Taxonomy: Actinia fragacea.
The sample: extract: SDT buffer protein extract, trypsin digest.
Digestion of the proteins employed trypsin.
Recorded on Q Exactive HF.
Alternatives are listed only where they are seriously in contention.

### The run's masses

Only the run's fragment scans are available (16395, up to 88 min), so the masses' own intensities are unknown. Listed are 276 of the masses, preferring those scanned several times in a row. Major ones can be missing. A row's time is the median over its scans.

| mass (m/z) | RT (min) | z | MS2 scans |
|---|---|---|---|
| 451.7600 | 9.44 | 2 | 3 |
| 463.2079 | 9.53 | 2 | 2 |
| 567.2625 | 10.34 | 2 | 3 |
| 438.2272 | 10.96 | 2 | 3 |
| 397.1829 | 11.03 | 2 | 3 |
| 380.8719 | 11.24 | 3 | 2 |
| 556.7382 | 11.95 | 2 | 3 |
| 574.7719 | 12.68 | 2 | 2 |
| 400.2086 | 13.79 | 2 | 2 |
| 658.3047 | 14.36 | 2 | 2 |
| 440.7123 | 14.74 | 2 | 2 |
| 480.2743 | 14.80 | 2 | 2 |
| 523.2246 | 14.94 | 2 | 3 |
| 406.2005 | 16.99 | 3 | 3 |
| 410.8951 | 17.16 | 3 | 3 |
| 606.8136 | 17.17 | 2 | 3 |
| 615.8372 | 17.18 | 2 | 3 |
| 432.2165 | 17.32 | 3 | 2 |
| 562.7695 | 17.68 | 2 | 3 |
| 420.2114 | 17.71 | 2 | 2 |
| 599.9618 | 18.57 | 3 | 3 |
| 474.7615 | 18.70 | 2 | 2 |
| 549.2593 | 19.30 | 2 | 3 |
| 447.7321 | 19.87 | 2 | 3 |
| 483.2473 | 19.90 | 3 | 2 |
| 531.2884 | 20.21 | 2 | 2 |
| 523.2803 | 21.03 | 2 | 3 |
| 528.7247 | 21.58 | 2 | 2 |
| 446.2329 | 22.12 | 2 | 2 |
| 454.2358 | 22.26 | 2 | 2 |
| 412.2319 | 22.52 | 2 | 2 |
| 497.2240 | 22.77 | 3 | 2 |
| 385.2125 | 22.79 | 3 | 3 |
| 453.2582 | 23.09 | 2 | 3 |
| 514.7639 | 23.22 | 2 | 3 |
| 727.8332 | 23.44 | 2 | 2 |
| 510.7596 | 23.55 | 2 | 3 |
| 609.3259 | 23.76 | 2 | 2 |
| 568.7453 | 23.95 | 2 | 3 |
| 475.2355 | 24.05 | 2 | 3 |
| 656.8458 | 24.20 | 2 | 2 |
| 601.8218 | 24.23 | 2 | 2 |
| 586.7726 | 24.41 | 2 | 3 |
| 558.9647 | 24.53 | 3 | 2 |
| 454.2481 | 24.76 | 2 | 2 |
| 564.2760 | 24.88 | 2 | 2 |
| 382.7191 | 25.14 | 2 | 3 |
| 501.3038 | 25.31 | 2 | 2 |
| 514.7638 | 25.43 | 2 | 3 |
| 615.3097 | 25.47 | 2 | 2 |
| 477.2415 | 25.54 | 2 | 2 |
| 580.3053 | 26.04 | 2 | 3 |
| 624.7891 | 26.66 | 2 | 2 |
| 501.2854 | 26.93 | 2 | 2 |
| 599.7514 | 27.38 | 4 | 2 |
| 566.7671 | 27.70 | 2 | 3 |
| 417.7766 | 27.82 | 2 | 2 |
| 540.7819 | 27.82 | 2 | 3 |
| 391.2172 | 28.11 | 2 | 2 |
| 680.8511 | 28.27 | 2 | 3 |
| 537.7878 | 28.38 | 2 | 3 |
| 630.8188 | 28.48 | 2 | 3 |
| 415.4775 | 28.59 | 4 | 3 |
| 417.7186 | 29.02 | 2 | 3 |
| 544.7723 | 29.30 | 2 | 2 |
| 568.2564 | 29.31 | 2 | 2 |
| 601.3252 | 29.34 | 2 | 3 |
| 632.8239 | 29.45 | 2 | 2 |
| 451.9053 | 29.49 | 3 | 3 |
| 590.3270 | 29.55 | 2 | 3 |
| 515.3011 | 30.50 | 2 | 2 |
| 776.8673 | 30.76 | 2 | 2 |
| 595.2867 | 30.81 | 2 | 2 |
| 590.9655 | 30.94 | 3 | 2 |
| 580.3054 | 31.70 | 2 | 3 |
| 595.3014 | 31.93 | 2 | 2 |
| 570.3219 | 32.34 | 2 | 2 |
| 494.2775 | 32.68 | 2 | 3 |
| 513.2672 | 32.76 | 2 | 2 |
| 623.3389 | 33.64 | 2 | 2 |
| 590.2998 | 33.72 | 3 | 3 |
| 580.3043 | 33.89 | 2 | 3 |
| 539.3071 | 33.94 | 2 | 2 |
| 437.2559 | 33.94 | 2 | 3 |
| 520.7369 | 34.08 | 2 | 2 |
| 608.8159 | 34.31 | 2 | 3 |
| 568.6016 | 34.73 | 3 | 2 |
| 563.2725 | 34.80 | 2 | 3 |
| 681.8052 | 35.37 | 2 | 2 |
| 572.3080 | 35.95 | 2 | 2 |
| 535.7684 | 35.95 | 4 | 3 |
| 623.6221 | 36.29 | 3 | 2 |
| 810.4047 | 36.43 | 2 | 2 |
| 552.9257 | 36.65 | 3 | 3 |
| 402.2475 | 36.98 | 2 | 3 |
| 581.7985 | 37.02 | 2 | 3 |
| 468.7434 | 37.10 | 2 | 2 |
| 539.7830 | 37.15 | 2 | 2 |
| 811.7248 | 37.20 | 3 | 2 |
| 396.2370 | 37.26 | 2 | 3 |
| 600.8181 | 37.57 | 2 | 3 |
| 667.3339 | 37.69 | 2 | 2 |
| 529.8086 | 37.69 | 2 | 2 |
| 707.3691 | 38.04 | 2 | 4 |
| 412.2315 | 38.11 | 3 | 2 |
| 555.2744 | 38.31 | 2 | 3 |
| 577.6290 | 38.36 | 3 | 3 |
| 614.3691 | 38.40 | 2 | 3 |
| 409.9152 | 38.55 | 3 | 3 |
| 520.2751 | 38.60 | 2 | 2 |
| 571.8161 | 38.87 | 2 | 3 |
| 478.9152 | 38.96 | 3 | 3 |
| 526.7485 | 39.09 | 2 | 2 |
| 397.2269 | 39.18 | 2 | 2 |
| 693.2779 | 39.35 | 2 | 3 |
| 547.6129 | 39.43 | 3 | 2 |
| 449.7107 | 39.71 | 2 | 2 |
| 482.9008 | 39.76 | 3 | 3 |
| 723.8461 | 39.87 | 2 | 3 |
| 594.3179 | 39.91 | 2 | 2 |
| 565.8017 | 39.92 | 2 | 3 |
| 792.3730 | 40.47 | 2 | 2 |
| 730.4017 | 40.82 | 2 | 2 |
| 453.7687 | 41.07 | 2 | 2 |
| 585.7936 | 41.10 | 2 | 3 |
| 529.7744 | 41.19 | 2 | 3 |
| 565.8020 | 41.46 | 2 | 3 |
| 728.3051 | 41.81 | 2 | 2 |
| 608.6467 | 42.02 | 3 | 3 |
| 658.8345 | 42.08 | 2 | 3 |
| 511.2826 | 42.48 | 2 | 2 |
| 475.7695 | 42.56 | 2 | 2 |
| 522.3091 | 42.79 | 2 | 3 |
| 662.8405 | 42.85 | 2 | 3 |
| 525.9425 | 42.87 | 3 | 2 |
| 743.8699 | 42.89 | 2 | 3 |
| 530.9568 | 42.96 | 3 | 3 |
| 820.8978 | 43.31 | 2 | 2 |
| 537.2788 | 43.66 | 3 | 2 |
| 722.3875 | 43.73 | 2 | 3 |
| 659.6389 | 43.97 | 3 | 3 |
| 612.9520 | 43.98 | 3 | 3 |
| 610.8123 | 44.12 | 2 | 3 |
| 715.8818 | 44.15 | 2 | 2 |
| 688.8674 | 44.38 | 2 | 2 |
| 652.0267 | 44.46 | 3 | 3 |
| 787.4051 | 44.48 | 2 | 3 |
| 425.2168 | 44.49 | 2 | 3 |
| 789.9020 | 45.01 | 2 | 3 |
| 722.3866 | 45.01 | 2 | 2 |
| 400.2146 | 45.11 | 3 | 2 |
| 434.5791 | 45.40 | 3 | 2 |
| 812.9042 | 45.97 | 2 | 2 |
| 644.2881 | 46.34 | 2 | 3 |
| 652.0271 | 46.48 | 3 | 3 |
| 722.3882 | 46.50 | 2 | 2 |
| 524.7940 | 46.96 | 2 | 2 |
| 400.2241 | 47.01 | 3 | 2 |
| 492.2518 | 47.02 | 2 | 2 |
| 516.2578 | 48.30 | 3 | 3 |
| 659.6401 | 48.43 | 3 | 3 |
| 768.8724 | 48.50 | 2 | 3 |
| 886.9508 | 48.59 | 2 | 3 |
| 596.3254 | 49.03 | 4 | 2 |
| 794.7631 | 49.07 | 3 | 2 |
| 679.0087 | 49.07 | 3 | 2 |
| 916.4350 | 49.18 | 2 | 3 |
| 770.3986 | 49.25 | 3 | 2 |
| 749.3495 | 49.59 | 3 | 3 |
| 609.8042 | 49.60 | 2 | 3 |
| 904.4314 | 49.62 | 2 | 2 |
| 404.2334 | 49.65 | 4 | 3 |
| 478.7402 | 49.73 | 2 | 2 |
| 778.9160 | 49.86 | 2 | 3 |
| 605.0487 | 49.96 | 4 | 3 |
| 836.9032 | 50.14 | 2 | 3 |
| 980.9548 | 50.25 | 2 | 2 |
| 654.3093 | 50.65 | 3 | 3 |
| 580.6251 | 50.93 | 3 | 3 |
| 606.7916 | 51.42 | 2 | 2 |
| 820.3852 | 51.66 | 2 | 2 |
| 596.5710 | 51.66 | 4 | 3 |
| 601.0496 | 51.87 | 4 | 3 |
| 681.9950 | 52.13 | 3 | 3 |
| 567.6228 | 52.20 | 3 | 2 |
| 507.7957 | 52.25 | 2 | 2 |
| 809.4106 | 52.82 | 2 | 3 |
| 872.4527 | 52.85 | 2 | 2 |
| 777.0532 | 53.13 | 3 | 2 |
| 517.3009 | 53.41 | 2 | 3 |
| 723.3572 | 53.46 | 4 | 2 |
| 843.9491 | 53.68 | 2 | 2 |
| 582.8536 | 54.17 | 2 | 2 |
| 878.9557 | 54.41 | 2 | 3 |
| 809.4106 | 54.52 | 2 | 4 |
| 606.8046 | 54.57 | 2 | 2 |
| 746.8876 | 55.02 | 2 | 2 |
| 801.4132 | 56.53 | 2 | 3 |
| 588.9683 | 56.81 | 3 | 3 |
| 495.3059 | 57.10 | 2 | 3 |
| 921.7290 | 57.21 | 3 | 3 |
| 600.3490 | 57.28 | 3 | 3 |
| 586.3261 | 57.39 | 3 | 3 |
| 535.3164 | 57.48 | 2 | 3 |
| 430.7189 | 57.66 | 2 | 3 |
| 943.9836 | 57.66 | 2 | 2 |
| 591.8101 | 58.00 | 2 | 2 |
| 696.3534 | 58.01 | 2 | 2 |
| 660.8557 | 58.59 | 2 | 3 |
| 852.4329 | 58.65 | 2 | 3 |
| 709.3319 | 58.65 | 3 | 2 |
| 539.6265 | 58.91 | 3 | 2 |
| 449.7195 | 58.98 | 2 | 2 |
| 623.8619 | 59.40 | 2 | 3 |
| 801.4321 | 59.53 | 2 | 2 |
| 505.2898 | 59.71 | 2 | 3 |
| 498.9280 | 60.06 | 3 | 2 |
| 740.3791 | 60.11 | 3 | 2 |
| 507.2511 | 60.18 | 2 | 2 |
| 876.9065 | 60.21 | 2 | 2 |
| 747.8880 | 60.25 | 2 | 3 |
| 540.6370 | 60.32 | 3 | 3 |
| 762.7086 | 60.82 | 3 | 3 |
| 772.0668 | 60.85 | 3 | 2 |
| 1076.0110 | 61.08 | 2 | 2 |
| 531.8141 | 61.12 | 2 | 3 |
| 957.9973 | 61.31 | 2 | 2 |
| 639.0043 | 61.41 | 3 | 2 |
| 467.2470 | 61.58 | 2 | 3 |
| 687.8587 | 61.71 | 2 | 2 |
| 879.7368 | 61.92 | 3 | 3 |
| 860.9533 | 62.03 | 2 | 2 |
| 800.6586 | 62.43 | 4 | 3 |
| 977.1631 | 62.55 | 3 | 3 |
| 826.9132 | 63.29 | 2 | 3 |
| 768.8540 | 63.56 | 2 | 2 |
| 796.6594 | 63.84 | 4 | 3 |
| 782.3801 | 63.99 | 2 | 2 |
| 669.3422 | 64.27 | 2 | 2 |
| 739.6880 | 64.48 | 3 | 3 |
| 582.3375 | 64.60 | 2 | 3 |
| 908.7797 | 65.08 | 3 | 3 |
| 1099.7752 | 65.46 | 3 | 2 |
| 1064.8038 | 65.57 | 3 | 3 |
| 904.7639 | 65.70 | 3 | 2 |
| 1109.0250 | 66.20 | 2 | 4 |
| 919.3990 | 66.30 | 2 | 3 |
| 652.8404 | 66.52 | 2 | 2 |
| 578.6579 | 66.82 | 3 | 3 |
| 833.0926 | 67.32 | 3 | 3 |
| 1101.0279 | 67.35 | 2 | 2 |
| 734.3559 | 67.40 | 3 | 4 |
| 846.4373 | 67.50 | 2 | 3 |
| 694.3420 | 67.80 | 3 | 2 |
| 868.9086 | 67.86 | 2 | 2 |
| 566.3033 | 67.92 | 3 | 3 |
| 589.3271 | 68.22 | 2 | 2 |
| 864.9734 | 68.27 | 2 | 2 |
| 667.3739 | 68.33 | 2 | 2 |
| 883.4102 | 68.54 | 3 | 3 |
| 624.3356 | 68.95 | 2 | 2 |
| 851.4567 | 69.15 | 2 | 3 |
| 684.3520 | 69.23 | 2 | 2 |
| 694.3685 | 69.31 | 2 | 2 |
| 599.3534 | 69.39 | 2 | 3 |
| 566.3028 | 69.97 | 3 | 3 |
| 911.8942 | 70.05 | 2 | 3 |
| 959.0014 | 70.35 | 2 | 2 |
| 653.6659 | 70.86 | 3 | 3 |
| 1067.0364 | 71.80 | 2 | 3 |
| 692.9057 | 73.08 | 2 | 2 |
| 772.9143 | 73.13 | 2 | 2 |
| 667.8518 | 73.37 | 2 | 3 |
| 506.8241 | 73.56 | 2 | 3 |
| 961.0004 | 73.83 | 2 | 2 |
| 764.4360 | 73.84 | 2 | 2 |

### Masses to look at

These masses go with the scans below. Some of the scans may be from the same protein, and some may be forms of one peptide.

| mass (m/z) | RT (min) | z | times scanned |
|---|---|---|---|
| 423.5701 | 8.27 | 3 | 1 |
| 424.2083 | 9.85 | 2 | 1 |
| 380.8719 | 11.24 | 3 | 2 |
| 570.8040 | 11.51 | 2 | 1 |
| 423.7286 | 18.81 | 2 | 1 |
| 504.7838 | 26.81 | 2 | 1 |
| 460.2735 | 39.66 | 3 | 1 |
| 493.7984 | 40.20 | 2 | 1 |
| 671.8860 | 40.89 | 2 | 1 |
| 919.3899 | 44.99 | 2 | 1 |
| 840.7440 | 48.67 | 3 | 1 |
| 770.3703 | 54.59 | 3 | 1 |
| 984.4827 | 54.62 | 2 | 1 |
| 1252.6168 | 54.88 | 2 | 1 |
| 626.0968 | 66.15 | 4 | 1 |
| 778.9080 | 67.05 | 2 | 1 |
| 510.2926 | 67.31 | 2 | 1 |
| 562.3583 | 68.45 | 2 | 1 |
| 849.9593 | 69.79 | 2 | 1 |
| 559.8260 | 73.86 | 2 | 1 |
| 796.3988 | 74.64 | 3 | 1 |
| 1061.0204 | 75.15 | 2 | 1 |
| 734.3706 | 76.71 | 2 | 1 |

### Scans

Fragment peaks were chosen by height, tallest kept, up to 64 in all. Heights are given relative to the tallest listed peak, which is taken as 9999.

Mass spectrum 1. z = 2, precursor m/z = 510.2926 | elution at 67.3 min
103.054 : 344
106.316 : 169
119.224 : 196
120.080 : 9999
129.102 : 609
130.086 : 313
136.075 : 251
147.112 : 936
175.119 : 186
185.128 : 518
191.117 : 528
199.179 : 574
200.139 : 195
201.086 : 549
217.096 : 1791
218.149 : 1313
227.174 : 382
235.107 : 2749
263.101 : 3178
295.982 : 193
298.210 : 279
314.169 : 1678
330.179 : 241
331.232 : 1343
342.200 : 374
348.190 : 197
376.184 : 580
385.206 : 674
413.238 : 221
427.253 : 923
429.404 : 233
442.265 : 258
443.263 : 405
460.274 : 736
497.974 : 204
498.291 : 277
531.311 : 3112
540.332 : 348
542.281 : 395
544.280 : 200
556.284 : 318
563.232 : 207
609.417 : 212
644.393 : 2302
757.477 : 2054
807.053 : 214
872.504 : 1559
Proposed peptide: FDLLAELAK (99%)
Peaks accounted for: 147.11 (y1), 218.15 (y2), 331.23 (y3), 460.27 (y4), 531.31 (y5), 644.39 (y6), 757.48 (y7), 872.50 (y8), 263.10 (b2), 376.18 (b3), 129.10 (y1-H2O), 130.09 (y1-NH3), 200.14 (y2-H2O), 442.27 (y4-H2O), 235.11 (a2), 348.19 (a3), 185.13 (internal-LA), 199.18 (internal-LL-CO), 201.09 (internal-AE), 227.17 (internal-LL), 298.21 (internal-LLA), 314.17 (internal-LAE), 342.20 (internal-DLL), 385.21 (internal-AELA), 413.24 (internal-DLLA), 427.25 (internal-LLAE), 120.08 (F immonium)

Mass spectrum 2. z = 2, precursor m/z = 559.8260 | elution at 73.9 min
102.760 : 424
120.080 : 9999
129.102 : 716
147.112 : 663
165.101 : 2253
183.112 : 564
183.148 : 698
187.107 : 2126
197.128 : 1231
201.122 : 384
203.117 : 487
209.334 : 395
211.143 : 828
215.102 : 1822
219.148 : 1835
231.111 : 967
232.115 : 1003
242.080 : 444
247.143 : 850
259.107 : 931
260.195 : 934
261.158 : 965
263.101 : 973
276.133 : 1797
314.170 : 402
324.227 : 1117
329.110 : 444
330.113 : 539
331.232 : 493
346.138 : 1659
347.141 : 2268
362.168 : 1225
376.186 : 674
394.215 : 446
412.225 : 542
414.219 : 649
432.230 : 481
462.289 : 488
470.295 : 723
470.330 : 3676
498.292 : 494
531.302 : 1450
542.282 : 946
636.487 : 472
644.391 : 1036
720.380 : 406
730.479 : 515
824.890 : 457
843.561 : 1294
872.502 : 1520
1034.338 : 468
Compared with scan 1, this peptide measures about 99.07 Da heavier. The peaks in common include that scan's y1, y3, y6 and y8. Shifted by that mass: that scan's b2 to 362.17 (b3 here).
Proposed peptide: VFDLLAELAK (95%)
Peaks accounted for: 147.11 (y1), 331.23 (y3), 644.39 (y6), 872.50 (y8), 247.14 (b2), 362.17 (b3), 129.10 (y1-H2O), 201.12 (y2-NH3), 219.15 (a2), 314.17 (internal-LAE), 376.19 (internal-FDL), 120.08 (F immonium)

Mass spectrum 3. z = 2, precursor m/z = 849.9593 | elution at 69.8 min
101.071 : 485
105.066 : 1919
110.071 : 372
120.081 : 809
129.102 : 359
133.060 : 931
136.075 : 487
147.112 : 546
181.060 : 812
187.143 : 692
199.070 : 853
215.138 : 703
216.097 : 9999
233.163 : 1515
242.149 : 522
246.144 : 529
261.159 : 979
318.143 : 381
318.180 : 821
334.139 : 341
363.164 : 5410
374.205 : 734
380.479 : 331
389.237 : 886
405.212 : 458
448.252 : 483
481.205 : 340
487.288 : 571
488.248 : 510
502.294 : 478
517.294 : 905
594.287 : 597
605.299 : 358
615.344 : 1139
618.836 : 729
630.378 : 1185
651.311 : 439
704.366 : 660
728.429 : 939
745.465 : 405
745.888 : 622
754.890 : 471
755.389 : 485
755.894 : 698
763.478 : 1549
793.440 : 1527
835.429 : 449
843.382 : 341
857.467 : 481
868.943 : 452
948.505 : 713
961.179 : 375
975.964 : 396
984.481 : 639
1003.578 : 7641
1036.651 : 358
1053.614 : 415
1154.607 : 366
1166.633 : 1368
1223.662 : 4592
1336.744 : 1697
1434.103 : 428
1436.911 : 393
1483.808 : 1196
Proposed peptide: SQFIGYPIYLQLEK (99%)
Peaks accounted for: 147.11 (y1), 389.24 (y3), 517.29 (y4), 630.38 (y5), 793.44 (y6), 1003.58 (y8), 502.29 (y8^2), 1166.63 (y9), 1223.66 (y10), 1336.74 (y11), 1483.81 (y12), 216.10 (b2), 363.16 (b3), 129.10 (y1-H2O), 199.07 (b2-NH3), 233.16 (internal-FI-CO), 242.15 (internal-LQ), 261.16 (internal-FI), 318.14 (internal-GYP), 318.18 (internal-FIG), 374.21 (internal-YPI), 405.21 (internal-YLQ), 487.29 (internal-PIYL), 615.34 (internal-PIYLQ), 728.43 (internal-PIYLQL), 101.07 (Q immonium), 120.08 (F immonium), 136.08 (Y immonium)

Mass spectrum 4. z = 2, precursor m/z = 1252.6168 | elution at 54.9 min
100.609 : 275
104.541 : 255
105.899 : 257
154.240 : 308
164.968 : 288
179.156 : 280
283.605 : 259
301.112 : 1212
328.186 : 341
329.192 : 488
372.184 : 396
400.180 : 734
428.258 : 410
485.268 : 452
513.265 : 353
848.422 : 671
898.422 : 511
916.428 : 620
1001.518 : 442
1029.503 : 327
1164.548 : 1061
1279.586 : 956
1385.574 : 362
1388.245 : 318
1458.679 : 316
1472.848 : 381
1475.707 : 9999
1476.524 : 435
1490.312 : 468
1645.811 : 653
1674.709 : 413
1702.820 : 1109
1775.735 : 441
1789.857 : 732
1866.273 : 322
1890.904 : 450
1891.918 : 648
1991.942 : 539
Proposed peptide: GQDVLTTSGGIPVDTNTSTMTVGPR (99%)
Peaks accounted for: 329.19 (y3), 428.26 (y4), 848.42 (y8), 1164.55 (y11), 1279.59 (y12), 1475.71 (y14), 1645.81 (y16), 1702.82 (y17), 1789.86 (y18), 1890.90 (y19), 1991.94 (y20), 301.11 (b3), 400.18 (b4), 513.27 (b5), 916.43 (b10), 1029.50 (b11), 1458.68 (y14-NH3), 898.42 (b10-H2O), 372.18 (a4), 485.27 (a5), 1001.52 (a11), 328.19 (internal-DVL), 1891.92 (y19+i)

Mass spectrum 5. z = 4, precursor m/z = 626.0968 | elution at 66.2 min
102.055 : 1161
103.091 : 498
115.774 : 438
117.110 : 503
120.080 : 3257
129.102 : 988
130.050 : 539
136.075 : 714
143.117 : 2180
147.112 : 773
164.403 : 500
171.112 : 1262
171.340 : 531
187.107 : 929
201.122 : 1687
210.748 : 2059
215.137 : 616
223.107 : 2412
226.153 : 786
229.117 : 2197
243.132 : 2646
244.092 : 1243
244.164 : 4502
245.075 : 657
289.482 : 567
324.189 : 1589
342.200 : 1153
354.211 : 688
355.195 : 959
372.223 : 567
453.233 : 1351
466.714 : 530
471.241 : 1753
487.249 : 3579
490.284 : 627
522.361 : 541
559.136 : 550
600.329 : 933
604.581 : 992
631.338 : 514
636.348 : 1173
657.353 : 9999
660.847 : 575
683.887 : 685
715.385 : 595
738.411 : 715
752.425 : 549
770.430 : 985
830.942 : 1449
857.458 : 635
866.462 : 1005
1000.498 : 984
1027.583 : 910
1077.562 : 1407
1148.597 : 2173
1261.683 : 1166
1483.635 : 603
Proposed peptide: EVIELPVKHPELFEALGIDQPK (99%)
Peaks accounted for: 147.11 (y1), 244.16 (y2), 372.22 (y3), 487.25 (y4), 600.33 (y5), 657.35 (y6), 770.43 (y7), 229.12 (b2), 342.20 (b3), 471.24 (b4), 636.35 (b11^2), 830.94 (b14^2), 866.46 (b15^2), 129.10 (y1-H2O), 226.15 (y2-H2O), 354.21 (y3-H2O), 355.20 (y3-NH3), 752.43 (y7-H2O), 324.19 (b3-H2O), 453.23 (b4-H2O), 1027.58 (b9-H2O), 683.89 (b12-H2O^2), 857.46 (b15-H2O^2), 102.06 (a1), 201.12 (a2), 143.12 (internal-LG-CO), 171.11 (internal-LG), 215.14 (internal-IE-CO), 243.13 (internal-IE), 244.09 (internal-DQ), 120.08 (F immonium)

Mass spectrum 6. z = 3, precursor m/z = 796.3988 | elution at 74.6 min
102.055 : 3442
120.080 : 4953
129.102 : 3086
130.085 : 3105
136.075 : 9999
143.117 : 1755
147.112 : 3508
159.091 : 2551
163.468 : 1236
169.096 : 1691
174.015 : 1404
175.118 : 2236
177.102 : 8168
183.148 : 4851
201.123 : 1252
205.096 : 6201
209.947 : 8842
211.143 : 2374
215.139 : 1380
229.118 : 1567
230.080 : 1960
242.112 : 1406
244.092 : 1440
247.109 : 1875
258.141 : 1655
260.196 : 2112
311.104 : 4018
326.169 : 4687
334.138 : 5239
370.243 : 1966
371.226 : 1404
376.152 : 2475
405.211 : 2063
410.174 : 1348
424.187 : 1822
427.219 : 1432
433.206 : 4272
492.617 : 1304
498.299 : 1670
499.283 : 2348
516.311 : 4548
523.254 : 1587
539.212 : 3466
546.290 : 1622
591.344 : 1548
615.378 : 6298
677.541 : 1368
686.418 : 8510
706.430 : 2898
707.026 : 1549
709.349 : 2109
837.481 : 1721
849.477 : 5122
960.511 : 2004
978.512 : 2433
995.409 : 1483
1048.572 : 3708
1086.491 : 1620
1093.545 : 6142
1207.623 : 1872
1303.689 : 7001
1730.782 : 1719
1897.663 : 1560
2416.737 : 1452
Proposed peptide: GFEVLYM(ox)VEPIDEYAVQQLK (99%)
Peaks accounted for: 147.11 (y1), 260.20 (y2), 516.31 (y4), 615.38 (y5), 686.42 (y6), 849.48 (y7), 978.51 (y8), 1093.55 (y9), 1303.69 (y11), 205.10 (b2), 334.14 (b3), 433.21 (b4), 546.29 (b5), 709.35 (b6), 129.10 (y1-H2O), 130.09 (y1-NH3), 370.24 (y3-H2O), 371.23 (y3-NH3), 498.30 (y4-H2O), 499.28 (y4-NH3), 960.51 (y8-H2O), 177.10 (a2), 405.21 (a4), 183.15 (internal-PI-CO), 201.12 (internal-EV-CO), 211.14 (internal-PI), 229.12 (internal-EV), 247.11 (internal-M(ox)V), 311.10 (internal-YM(ox)), 326.17 (internal-VEP), 376.15 (internal-M(ox)VE), 410.17 (internal-YM(ox)V), 424.19 (internal-LYM(ox)), 523.25 (internal-VLYM(ox)), 539.21 (internal-YM(ox)VE), 102.06 (E immonium), 120.08 (F immonium), 136.08 (Y immonium)

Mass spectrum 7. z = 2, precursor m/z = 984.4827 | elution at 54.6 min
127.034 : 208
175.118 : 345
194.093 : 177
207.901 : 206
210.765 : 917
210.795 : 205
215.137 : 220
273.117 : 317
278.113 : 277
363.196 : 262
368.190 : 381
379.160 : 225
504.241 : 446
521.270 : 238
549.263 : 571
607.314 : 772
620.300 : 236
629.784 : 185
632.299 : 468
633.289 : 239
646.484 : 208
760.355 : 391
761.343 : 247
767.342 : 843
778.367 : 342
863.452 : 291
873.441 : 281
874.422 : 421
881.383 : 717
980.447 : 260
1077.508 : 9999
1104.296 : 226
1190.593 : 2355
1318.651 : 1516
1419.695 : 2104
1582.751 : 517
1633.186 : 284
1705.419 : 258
Proposed peptide: LGTNYTQLPVNC(cam)PFSTR (99%)
Peaks accounted for: 175.12 (y1), 363.20 (y3), 607.31 (y5), 767.34 (y6), 881.38 (y7), 980.45 (y8), 1077.51 (y9), 1190.59 (y10), 1318.65 (y11), 1419.70 (y12), 1582.75 (y13), 549.26 (b5), 778.37 (b7), 368.19 (b4-H2O), 632.30 (b6-H2O), 633.29 (b6-NH3), 760.36 (b7-H2O), 761.34 (b7-NH3), 873.44 (b8-H2O), 874.42 (b8-NH3), 521.27 (a5), 273.12 (internal-GTN), 278.11 (internal-NY), 379.16 (internal-TNY)

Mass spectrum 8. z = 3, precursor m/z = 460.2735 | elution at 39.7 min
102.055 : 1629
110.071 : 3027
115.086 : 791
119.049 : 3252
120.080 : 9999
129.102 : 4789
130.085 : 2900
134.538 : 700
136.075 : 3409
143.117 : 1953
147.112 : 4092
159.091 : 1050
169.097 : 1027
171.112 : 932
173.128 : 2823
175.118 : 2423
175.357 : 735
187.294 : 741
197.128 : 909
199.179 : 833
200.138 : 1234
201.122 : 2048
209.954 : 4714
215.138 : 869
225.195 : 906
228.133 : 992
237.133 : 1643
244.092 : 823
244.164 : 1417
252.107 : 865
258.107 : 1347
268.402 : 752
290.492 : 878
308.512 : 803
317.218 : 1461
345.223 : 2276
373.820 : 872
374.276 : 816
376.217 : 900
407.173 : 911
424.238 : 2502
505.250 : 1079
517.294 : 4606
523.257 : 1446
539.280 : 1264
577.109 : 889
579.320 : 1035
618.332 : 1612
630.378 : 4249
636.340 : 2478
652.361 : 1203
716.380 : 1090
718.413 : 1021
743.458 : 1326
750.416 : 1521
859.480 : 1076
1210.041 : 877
Proposed peptide: VHNATLLLAEGIK (99%)
Peaks accounted for: 147.11 (y1), 317.22 (y3), 517.29 (y5), 630.38 (y6), 743.46 (y7), 237.13 (b2), 523.26 (b5), 636.34 (b6), 129.10 (y1-H2O), 130.09 (y1-NH3), 505.25 (b5-H2O), 618.33 (b6-H2O), 258.11 (internal-AEG), 102.06 (E immonium), 110.07 (H immonium)

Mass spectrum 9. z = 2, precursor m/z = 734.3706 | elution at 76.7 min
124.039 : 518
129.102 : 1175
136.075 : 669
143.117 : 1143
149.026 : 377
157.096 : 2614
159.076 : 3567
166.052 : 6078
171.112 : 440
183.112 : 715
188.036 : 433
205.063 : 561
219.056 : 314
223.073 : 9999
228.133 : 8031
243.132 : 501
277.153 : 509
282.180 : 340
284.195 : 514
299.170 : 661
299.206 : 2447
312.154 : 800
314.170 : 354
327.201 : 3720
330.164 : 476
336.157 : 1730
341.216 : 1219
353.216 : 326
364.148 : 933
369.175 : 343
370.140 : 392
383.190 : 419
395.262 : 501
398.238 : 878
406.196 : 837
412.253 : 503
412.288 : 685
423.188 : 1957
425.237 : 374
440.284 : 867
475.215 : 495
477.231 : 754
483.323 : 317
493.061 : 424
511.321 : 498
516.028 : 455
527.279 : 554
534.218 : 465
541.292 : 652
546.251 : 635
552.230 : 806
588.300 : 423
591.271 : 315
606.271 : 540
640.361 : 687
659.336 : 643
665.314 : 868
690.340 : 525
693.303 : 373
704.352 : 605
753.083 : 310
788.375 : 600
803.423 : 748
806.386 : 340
Proposed peptide: none found

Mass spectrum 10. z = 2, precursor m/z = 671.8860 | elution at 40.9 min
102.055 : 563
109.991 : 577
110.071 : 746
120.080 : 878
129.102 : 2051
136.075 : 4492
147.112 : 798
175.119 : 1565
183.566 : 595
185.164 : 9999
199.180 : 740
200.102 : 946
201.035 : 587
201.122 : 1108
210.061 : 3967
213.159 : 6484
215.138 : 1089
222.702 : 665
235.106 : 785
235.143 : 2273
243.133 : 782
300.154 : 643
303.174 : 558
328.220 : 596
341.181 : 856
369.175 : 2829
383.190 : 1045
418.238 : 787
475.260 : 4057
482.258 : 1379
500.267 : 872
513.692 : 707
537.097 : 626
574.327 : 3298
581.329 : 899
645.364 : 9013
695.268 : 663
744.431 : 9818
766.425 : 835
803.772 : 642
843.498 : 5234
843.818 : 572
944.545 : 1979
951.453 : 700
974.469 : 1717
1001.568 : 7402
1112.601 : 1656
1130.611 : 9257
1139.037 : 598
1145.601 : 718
Proposed peptide: no confident match

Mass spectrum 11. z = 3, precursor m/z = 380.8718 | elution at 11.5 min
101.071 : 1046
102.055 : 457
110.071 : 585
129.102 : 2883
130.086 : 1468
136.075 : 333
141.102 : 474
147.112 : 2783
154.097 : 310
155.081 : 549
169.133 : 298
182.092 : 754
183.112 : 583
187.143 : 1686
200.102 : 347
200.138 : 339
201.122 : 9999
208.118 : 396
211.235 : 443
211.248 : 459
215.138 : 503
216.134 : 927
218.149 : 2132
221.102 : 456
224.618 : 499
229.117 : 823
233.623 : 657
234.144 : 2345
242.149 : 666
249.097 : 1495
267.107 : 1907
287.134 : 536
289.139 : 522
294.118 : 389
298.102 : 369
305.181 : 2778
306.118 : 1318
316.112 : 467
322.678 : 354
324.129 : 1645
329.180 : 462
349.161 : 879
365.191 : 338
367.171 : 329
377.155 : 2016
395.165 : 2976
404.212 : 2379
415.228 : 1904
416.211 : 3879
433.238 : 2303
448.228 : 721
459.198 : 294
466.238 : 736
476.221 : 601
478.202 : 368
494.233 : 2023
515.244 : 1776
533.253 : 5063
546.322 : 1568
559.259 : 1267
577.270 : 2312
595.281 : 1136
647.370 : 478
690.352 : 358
Proposed peptide: EHGAVTLQASK (99%)
Peaks accounted for: 147.11 (y1), 234.14 (y2), 305.18 (y3), 433.24 (y4), 546.32 (y5), 647.37 (y6), 267.11 (b2), 324.13 (b3), 395.17 (b4), 494.23 (b5), 595.28 (b6), 129.10 (y1-H2O), 130.09 (y1-NH3), 216.13 (y2-H2O), 415.23 (y4-H2O), 416.21 (y4-NH3), 208.12 (y4-H2O^2), 249.10 (b2-H2O), 306.12 (b3-H2O), 377.16 (b4-H2O), 476.22 (b5-H2O), 577.27 (b6-H2O), 289.14 (b6-H2O^2), 690.35 (b7-H2O), 102.06 (a1), 367.17 (a4), 466.24 (a5), 183.11 (internal-VT-H2O), 187.14 (internal-TL-CO), 200.10 (internal-QA), 201.12 (internal-VT), 215.14 (internal-TL), 242.15 (internal-LQ), 287.13 (internal-QAS), 329.18 (internal-GAVT), 365.19 (internal-HGAV), 101.07 (Q immonium), 110.07 (H immonium)

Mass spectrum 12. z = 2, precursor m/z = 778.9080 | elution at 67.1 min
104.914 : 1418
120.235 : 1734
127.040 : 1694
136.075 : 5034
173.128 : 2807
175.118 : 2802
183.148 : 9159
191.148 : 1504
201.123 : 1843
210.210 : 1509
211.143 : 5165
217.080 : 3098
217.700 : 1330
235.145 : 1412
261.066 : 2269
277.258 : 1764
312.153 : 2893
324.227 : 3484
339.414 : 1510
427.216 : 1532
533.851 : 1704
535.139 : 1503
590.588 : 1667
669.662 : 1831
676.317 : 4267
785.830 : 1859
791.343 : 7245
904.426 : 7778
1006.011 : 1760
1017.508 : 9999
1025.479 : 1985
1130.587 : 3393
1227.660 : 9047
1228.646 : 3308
Proposed peptide: DTLPILIDNLNC(cam)R (99%)
Peaks accounted for: 175.12 (y1), 676.32 (y5), 791.34 (y6), 904.43 (y7), 1017.51 (y8), 1130.59 (y9), 217.08 (b2), 427.22 (b4), 312.15 (b3-H2O), 183.15 (internal-LP-CO), 211.14 (internal-LP), 324.23 (internal-LPI)

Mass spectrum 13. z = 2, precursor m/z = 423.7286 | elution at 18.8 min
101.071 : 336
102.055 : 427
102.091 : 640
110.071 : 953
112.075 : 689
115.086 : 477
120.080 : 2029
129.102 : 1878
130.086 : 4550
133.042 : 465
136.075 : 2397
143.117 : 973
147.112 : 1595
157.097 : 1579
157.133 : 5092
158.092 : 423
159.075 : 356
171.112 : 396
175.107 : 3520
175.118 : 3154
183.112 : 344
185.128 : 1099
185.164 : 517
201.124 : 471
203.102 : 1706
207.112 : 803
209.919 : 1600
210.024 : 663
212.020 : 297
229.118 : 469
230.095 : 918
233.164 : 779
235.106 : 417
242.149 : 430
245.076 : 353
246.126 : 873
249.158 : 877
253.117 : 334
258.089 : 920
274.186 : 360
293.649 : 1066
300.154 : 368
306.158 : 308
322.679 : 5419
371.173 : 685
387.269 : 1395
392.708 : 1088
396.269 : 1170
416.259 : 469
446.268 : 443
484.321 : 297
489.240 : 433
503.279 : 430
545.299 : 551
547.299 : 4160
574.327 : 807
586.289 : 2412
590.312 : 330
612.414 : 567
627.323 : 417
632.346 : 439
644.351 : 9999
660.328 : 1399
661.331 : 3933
Proposed peptide: TTPC(cam)LVR (98%)
Peaks accounted for: 175.12 (y1), 274.19 (y2), 387.27 (y3), 547.30 (y4), 644.35 (y5), 322.68 (y5^2), 203.10 (b2), 300.15 (b3), 158.09 (y1-NH3), 627.32 (y5-NH3), 175.11 (a2), 371.17 (internal-PC(cam)L), 133.04 (C(cam) immonium)

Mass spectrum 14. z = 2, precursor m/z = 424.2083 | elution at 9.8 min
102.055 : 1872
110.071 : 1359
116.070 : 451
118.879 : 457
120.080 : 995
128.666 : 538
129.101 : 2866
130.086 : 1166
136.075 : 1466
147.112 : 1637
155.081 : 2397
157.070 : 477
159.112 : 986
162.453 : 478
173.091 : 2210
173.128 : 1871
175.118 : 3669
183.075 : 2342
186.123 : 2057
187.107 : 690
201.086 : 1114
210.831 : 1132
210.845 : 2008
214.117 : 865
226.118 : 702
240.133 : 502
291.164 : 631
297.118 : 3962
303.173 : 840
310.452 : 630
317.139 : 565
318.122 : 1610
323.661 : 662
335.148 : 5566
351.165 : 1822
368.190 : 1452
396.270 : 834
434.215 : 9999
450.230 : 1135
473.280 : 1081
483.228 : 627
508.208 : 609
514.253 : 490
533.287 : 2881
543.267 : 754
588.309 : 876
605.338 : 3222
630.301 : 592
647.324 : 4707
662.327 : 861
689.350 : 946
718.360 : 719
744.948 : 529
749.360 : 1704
Proposed peptide: EANVVC(cam)R (99%)
Peaks accounted for: 175.12 (y1), 335.15 (y2), 434.22 (y3), 533.29 (y4), 647.32 (y5), 718.36 (y6), 201.09 (b2), 317.14 (y2-H2O), 318.12 (y2-NH3), 630.30 (y5-NH3), 183.08 (b2-H2O), 297.12 (b3-H2O), 102.06 (a1), 173.09 (a2), 186.12 (internal-NV-CO), 214.12 (internal-NV)

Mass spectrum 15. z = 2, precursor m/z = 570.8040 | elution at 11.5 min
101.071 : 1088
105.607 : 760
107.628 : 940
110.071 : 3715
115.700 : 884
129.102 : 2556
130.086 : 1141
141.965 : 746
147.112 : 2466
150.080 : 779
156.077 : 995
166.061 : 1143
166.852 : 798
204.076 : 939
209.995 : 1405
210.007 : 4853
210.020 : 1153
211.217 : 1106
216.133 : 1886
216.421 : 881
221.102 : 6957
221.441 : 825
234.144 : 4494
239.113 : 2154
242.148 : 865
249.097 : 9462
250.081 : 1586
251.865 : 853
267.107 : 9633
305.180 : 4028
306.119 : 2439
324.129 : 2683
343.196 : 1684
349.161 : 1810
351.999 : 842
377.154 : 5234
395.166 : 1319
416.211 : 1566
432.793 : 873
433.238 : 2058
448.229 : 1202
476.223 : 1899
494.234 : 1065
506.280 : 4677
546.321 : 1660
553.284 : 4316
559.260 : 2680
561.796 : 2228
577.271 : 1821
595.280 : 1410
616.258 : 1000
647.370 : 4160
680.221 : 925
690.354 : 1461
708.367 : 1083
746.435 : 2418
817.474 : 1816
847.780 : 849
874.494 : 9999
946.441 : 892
The same neutral mass as scan 11, in a different charge state and at about the same time. Shared peaks include that scan's b5, b6, y1, y2, y3, y4, y5 and y6.
Proposed peptide: EHGAVTLQASK (99%)
Peaks accounted for: 147.11 (y1), 234.14 (y2), 305.18 (y3), 433.24 (y4), 546.32 (y5), 647.37 (y6), 746.44 (y7), 817.47 (y8), 874.49 (y9), 506.28 (y10^2), 267.11 (b2), 324.13 (b3), 395.17 (b4), 494.23 (b5), 595.28 (b6), 708.37 (b7), 129.10 (y1-H2O), 130.09 (y1-NH3), 216.13 (y2-H2O), 416.21 (y4-NH3), 249.10 (b2-H2O), 306.12 (b3-H2O), 377.15 (b4-H2O), 476.22 (b5-H2O), 577.27 (b6-H2O), 690.35 (b7-H2O), 239.11 (a2), 561.80 (precursor-H2O^2), 242.15 (internal-LQ), 343.20 (internal-TLQ), 101.07 (Q immonium), 110.07 (H immonium)

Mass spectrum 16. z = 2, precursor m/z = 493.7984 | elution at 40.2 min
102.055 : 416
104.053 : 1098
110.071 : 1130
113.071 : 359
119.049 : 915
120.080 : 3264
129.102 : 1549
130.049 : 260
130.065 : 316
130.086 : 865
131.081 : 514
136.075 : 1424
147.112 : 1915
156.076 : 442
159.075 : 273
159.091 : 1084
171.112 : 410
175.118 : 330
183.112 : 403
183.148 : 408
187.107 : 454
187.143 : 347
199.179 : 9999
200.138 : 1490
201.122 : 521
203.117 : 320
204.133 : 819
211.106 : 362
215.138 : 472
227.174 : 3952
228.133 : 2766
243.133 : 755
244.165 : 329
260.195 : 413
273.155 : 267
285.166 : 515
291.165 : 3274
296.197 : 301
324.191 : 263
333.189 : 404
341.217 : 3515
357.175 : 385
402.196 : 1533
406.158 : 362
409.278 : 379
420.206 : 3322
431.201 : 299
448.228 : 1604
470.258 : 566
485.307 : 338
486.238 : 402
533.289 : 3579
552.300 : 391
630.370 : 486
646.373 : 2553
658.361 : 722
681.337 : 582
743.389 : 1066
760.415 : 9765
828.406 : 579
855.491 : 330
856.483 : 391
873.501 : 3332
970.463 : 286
Proposed peptide: ILNLIESGK (99%)
Peaks accounted for: 147.11 (y1), 204.13 (y2), 291.17 (y3), 420.21 (y4), 533.29 (y5), 646.37 (y6), 760.42 (y7), 873.50 (y8), 227.17 (b2), 341.22 (b3), 129.10 (y1-H2O), 130.09 (y1-NH3), 187.11 (y2-NH3), 273.16 (y3-H2O), 402.20 (y4-H2O), 743.39 (y7-NH3), 855.49 (y8-H2O), 324.19 (b3-NH3), 199.18 (a2), 200.14 (internal-LN-CO), 215.14 (internal-IE-CO), 228.13 (internal-LN), 243.13 (internal-IE), 470.26 (internal-NLIE), 102.06 (E immonium)

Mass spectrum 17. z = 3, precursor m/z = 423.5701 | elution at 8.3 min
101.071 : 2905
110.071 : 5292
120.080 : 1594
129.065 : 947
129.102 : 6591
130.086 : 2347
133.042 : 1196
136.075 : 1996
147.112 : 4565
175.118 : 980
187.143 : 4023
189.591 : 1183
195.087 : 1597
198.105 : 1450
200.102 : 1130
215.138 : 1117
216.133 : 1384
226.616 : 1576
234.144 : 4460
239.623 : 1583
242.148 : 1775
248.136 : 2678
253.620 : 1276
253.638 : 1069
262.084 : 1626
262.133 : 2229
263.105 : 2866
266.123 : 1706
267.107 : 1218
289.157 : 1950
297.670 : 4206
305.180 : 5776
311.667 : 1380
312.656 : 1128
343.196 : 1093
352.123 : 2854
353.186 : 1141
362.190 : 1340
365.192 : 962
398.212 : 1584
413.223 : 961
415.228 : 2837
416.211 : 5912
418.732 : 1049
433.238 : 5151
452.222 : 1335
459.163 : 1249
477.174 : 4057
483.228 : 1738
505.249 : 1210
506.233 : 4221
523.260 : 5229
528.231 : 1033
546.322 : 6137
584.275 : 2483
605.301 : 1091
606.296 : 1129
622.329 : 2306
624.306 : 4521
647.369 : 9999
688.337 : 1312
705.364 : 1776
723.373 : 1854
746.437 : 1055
Compared with scan 11, the neutral mass is about 128.09 Da heavier. The peaks in common include scan 11's y1, y2, y3, y4, y5 and y6. Moved by the same mass: that scan's b3 to 452.22 (b4 here), b4 to 523.26 (b5 here), b5 to 622.33 (b6 here), b6 to 723.37 (b7 here).
Proposed peptide: KEHGAVTLQASK (99%)
Peaks accounted for: 147.11 (y1), 234.14 (y2), 305.18 (y3), 433.24 (y4), 546.32 (y5), 647.37 (y6), 746.44 (y7), 198.11 (b3^2), 452.22 (b4), 226.62 (b4^2), 523.26 (b5), 262.13 (b5^2), 622.33 (b6), 311.67 (b6^2), 723.37 (b7), 362.19 (b7^2), 418.73 (b8^2), 129.10 (y1-H2O), 130.09 (y1-NH3), 216.13 (y2-H2O), 415.23 (y4-H2O), 416.21 (y4-NH3), 189.59 (b3-NH3^2), 505.25 (b5-H2O), 506.23 (b5-NH3), 253.62 (b5-NH3^2), 605.30 (b6-NH3), 705.36 (b7-H2O), 353.19 (b7-H2O^2), 129.07 (internal-GA), 187.14 (internal-TL-CO), 195.09 (internal-HG), 200.10 (internal-QA), 215.14 (internal-TL), 242.15 (internal-LQ), 266.12 (internal-HGA), 267.11 (internal-EH), 343.20 (internal-TLQ), 365.19 (internal-HGAV), 101.07 (Q immonium), 110.07 (H immonium)

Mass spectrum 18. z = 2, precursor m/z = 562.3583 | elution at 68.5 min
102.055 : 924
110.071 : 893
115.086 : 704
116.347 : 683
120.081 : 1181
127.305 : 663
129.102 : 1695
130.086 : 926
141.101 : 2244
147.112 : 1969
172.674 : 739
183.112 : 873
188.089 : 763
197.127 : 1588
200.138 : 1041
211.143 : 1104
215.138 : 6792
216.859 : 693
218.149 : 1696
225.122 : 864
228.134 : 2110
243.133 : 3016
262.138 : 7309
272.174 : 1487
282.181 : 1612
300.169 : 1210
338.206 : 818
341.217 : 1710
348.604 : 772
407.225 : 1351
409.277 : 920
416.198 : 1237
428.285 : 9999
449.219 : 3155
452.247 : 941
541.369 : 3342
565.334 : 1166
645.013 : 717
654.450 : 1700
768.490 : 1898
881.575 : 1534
Proposed peptide: ELLNLLPLAK (99%)
Peaks accounted for: 147.11 (y1), 218.15 (y2), 428.29 (y4), 541.37 (y5), 654.45 (y6), 768.49 (y7), 881.58 (y8), 243.13 (b2), 129.10 (y1-H2O), 130.09 (y1-NH3), 200.14 (y2-H2O), 225.12 (b2-H2O), 338.21 (b3-H2O), 452.25 (b4-H2O), 565.33 (b5-H2O), 102.06 (a1), 215.14 (a2), 211.14 (internal-LP), 228.13 (internal-LN), 282.18 (internal-PLA), 341.22 (internal-LLN)

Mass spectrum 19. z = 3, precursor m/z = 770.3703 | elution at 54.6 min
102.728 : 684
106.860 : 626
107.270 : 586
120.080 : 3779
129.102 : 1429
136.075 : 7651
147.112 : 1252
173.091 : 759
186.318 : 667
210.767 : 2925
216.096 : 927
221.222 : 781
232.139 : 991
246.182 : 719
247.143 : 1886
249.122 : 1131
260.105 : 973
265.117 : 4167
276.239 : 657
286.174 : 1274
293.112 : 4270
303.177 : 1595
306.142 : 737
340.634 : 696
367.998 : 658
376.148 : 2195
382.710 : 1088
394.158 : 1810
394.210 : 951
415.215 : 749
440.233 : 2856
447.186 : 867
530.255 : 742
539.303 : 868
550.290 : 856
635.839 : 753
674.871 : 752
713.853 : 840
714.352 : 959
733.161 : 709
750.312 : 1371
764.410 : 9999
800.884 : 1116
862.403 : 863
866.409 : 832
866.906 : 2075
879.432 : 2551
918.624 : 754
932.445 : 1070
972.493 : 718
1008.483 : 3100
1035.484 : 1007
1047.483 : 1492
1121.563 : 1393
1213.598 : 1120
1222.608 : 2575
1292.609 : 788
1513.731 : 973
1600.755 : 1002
Proposed peptide: YETALMSSGFTLEDPQVHAGR (99%)
Peaks accounted for: 232.14 (y2), 303.18 (y3), 440.23 (y4), 539.30 (y5), 764.41 (y7), 382.71 (y7^2), 879.43 (y8), 1008.48 (y9), 1121.56 (y10), 1222.61 (y11), 713.85 (y13^2), 1513.73 (y14), 1600.76 (y15), 800.88 (y15^2), 866.41 (y16^2), 293.11 (b2), 394.16 (b3), 376.15 (b3-H2O), 447.19 (b4-H2O), 265.12 (a2), 173.09 (internal-TA), 249.12 (internal-FT), 286.17 (internal-TAL), 306.14 (internal-GFT), 415.22 (internal-ETAL), 120.08 (F immonium), 136.08 (Y immonium), 714.35 (y13^2+i)

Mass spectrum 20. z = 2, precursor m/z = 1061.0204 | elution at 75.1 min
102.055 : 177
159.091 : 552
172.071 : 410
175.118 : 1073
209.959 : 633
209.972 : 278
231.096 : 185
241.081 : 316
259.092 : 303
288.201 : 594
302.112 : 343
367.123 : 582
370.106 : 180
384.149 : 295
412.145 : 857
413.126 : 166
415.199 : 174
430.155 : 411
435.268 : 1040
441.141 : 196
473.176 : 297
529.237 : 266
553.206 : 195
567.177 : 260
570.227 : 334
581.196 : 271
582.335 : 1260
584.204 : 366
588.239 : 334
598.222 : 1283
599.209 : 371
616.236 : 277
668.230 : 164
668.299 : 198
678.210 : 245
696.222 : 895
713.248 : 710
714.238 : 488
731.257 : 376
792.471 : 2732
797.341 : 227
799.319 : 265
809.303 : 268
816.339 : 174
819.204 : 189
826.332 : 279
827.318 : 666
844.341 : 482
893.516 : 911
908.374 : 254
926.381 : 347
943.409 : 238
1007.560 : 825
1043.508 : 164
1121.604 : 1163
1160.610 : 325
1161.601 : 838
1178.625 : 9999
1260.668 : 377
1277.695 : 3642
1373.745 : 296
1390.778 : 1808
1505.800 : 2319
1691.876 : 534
Proposed peptide: EEGNWDLVGNNTPIFFIR (99%)
Peaks accounted for: 175.12 (y1), 288.20 (y2), 435.27 (y3), 582.34 (y4), 792.47 (y6), 893.52 (y7), 1007.56 (y8), 1121.60 (y9), 1178.63 (y10), 1277.70 (y11), 1390.78 (y12), 1505.80 (y13), 1691.88 (y14), 259.09 (b2), 430.16 (b4), 616.24 (b5), 731.26 (b6), 844.34 (b7), 943.41 (b8), 1160.61 (y10-H2O), 1161.60 (y10-NH3), 1260.67 (y11-NH3), 1373.75 (y12-NH3), 241.08 (b2-H2O), 412.15 (b4-H2O), 413.13 (b4-NH3), 598.22 (b5-H2O), 599.21 (b5-NH3), 713.25 (b6-H2O), 714.24 (b6-NH3), 826.33 (b7-H2O), 827.32 (b7-NH3), 926.38 (b8-NH3), 102.06 (a1), 231.10 (a2), 588.24 (a5), 172.07 (internal-GN), 302.11 (internal-WD), 473.18 (internal-GNWD), 529.24 (internal-NWDL), 159.09 (W immonium)

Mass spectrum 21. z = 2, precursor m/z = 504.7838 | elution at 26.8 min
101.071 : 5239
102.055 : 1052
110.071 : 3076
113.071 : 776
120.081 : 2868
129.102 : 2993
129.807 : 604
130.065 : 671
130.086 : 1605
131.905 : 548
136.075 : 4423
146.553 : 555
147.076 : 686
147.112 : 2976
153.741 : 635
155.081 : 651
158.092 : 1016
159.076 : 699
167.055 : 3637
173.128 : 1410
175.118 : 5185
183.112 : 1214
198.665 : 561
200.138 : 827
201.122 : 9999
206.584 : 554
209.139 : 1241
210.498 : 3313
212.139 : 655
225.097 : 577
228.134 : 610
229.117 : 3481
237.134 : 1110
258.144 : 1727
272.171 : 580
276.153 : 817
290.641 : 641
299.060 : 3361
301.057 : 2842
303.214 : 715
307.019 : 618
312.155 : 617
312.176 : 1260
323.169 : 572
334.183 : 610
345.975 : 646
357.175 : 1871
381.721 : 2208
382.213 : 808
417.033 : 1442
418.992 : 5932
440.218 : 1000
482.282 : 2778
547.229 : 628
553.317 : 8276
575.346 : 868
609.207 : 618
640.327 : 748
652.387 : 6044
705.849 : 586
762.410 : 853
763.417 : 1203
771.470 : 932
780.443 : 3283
Proposed peptide: DLQVAGLHR (99%)
Peaks accounted for: 175.12 (y1), 312.18 (y2), 482.28 (y4), 553.32 (y5), 652.39 (y6), 780.44 (y7), 229.12 (b2), 357.18 (b3), 158.09 (y1-NH3), 763.42 (y7-NH3), 382.21 (y7-NH3^2), 201.12 (a2), 200.14 (internal-QV-CO), 228.13 (internal-QV), 101.07 (Q immonium), 110.07 (H immonium)

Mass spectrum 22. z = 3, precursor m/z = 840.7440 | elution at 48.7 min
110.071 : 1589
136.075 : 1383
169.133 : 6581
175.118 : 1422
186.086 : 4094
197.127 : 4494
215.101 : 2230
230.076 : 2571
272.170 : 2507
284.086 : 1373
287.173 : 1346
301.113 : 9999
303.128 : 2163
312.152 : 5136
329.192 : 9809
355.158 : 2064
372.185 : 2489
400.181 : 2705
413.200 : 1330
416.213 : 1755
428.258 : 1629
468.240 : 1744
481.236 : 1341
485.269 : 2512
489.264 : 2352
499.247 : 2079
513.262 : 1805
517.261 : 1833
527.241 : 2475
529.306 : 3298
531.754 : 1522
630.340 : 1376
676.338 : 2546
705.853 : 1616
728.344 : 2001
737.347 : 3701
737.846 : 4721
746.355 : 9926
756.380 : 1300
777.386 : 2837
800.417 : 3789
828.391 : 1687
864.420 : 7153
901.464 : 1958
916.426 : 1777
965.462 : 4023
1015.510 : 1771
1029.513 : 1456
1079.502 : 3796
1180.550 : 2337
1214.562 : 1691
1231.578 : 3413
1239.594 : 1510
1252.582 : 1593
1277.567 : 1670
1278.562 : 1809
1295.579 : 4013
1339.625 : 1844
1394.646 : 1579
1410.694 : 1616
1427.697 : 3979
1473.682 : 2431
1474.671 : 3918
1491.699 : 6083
Compared with scan 4, this peptide measures about 15.99 Da heavier. Recurring here: that scan's b3, b4, b5, b10, b11, y3 and y4. Shifted by that mass: that scan's y8 to 864.42, y11 to 1180.55, y12 to 1295.58, y14 to 1491.70.
Proposed peptide: GQDVLTTSGGIPVDTNTSTM(ox)TVGPR (99%)
Peaks accounted for: 175.12 (y1), 272.17 (y2), 329.19 (y3), 428.26 (y4), 529.31 (y5), 676.34 (y6), 777.39 (y7), 864.42 (y8), 965.46 (y9), 1079.50 (y10), 1180.55 (y11), 1295.58 (y12), 1394.65 (y13), 1491.70 (y14), 746.36 (y14^2), 186.09 (b2), 301.11 (b3), 400.18 (b4), 513.26 (b5), 916.43 (b10), 1029.51 (b11), 800.42 (y8-CH4SO), 901.46 (y9-CH4SO), 1015.51 (y10-CH4SO), 1231.58 (y12-CH4SO), 1277.57 (y12-H2O), 1278.56 (y12-NH3), 1427.70 (y14-CH4SO), 1473.68 (y14-H2O), 1474.67 (y14-NH3), 737.35 (y14-H2O^2), 737.85 (y14-NH3^2), 284.09 (b3-NH3), 372.19 (a4), 485.27 (a5), 169.13 (internal-PV-CO), 197.13 (internal-PV), 215.10 (internal-DV), 303.13 (internal-NTS), 312.15 (internal-PVD), 413.20 (internal-PVDT), 527.24 (internal-PVDTN)

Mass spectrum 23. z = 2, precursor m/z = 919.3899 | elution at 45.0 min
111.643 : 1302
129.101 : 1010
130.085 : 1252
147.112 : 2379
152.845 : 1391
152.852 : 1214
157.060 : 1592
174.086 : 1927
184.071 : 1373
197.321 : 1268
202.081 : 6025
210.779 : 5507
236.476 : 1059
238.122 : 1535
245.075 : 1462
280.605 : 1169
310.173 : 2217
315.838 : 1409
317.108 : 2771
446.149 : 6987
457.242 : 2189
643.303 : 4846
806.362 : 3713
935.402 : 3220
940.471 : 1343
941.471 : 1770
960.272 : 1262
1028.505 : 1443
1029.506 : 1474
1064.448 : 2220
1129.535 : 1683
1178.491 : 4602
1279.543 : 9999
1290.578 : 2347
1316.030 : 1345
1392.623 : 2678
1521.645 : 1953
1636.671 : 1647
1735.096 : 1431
Proposed peptide: NSDEITNEEYGEFYK (99%)
Peaks accounted for: 147.11 (y1), 310.17 (y2), 457.24 (y3), 643.30 (y5), 806.36 (y6), 935.40 (y7), 1064.45 (y8), 1178.49 (y9), 1279.54 (y10), 1392.62 (y11), 1521.65 (y12), 1636.67 (y13), 202.08 (b2), 317.11 (b3), 446.15 (b4), 129.10 (y1-H2O), 130.09 (y1-NH3), 184.07 (b2-H2O), 174.09 (a2), 245.08 (internal-DE)

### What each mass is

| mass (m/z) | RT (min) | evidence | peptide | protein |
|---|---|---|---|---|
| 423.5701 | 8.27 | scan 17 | KEHGAVTLQASK | Profilin (A0A6P8HWP0) |
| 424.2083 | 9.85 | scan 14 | EANVVC(cam)R | a variant or close relative of Deleted in malignant brain tumors 1 protein-like (A0A6P8IHA4) |
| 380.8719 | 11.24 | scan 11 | EHGAVTLQASK | Profilin (A0A6P8HWP0) |
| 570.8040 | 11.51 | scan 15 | EHGAVTLQASK | Profilin (A0A6P8HWP0) |
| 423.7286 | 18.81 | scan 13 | TTPC(cam)LVR | Catalase (A0A6P8IFP3) |
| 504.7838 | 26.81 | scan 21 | DLQVAGLHR | Rap1 GTPase-GDP dissociation stimulator 1-like isoform X1 (A0A6P8HDP8) |
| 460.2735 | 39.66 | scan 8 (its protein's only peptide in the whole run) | VHNATLLLAEGIK | Glycine cleavage system P protein (A0A6P8I0T1) (rests on one peptide) |
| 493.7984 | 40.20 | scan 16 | ILNLIESGK | Aldehyde dehydrogenase, mitochondrial-like (A0A6P8H691) |
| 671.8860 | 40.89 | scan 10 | unassigned | - |
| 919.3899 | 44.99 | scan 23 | NSDEITNEEYGEFYK | Heat shock protein HSP 90-alpha-like (A0A6P8IJR4) |
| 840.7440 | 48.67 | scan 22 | GQDVLTTSGGIPVDTNTSTM(ox)TVGPR | Catalase (A0A6P8IFP3) |
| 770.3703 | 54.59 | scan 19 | YETALMSSGFTLEDPQVHAGR | Heat shock protein HSP 90-alpha-like (A0A6P8IJR4) |
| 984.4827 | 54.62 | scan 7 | LGTNYTQLPVNC(cam)PFSTR | Catalase (A0A6P8IFP3) |
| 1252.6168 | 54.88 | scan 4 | GQDVLTTSGGIPVDTNTSTMTVGPR | Catalase (A0A6P8IFP3) |
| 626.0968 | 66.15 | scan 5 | EVIELPVKHPELFEALGIDQPK | 26S proteasome regulatory subunit 8 (A0A6P8IJ01) |
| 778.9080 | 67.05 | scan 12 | DTLPILIDNLNC(cam)R | a variant or close relative of Deleted in malignant brain tumors 1 protein-like (A0A6P8IHA4) |
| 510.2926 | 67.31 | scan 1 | FDLLAELAK | Rap1 GTPase-GDP dissociation stimulator 1-like isoform X1 (A0A6P8HDP8) |
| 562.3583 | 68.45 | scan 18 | ELLNLLPLAK | Rap1 GTPase-GDP dissociation stimulator 1-like isoform X1 (A0A6P8HDP8) |
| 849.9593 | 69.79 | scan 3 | SQFIGYPIYLQLEK | Heat shock protein HSP 90-alpha-like (A0A6P8IJR4) |
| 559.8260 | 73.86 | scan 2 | VFDLLAELAK | Rap1 GTPase-GDP dissociation stimulator 1-like isoform X1 (A0A6P8HDP8) |
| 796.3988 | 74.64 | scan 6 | GFEVLYM(ox)VEPIDEYAVQQLK | Heat shock protein HSP 90-alpha-like (A0A6P8IJR4) |
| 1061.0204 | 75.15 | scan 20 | EEGNWDLVGNNTPIFFIR | Catalase (A0A6P8IFP3) |
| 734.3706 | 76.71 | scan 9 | unassigned | - |

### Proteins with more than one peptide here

- Scans 1, 2, 18 and 21: 4 peptides of Rap1 GTPase-GDP dissociation stimulator 1-like isoform X1 (LOC116288099, A0A6P8HDP8, Actinia tenebrosa). These scans cover residues 69-78, 367-376 and 588-596 of its 628 residues.
- Scans 3, 6, 19 and 23: 4 peptides of Heat shock protein HSP 90-alpha-like (LOC116301725, A0A6P8IJR4, Actinia tenebrosa). These scans cover residues 210-223, 294-308, 509-528 and 661-681 of its 728 residues.
- Scans 4, 7, 13, 20 and 22: 4 peptides of Catalase (LOC116300772, A0A6P8IFP3, Actinia tenebrosa). These scans cover residues 20-44, 103-109, 136-153 and 363-379 of its 509 residues.
- Scans 11, 15 and 17: 2 peptides of Profilin (LOC116295971, A0A6P8HWP0, Actinia tenebrosa). These scans cover residues 96-107 of its 140 residues.
- Scans 12 and 14: 2 peptides of Deleted in malignant brain tumors 1 protein-like (LOC116301324, A0A6P8IHA4, Actinia tenebrosa) or of its close relatives.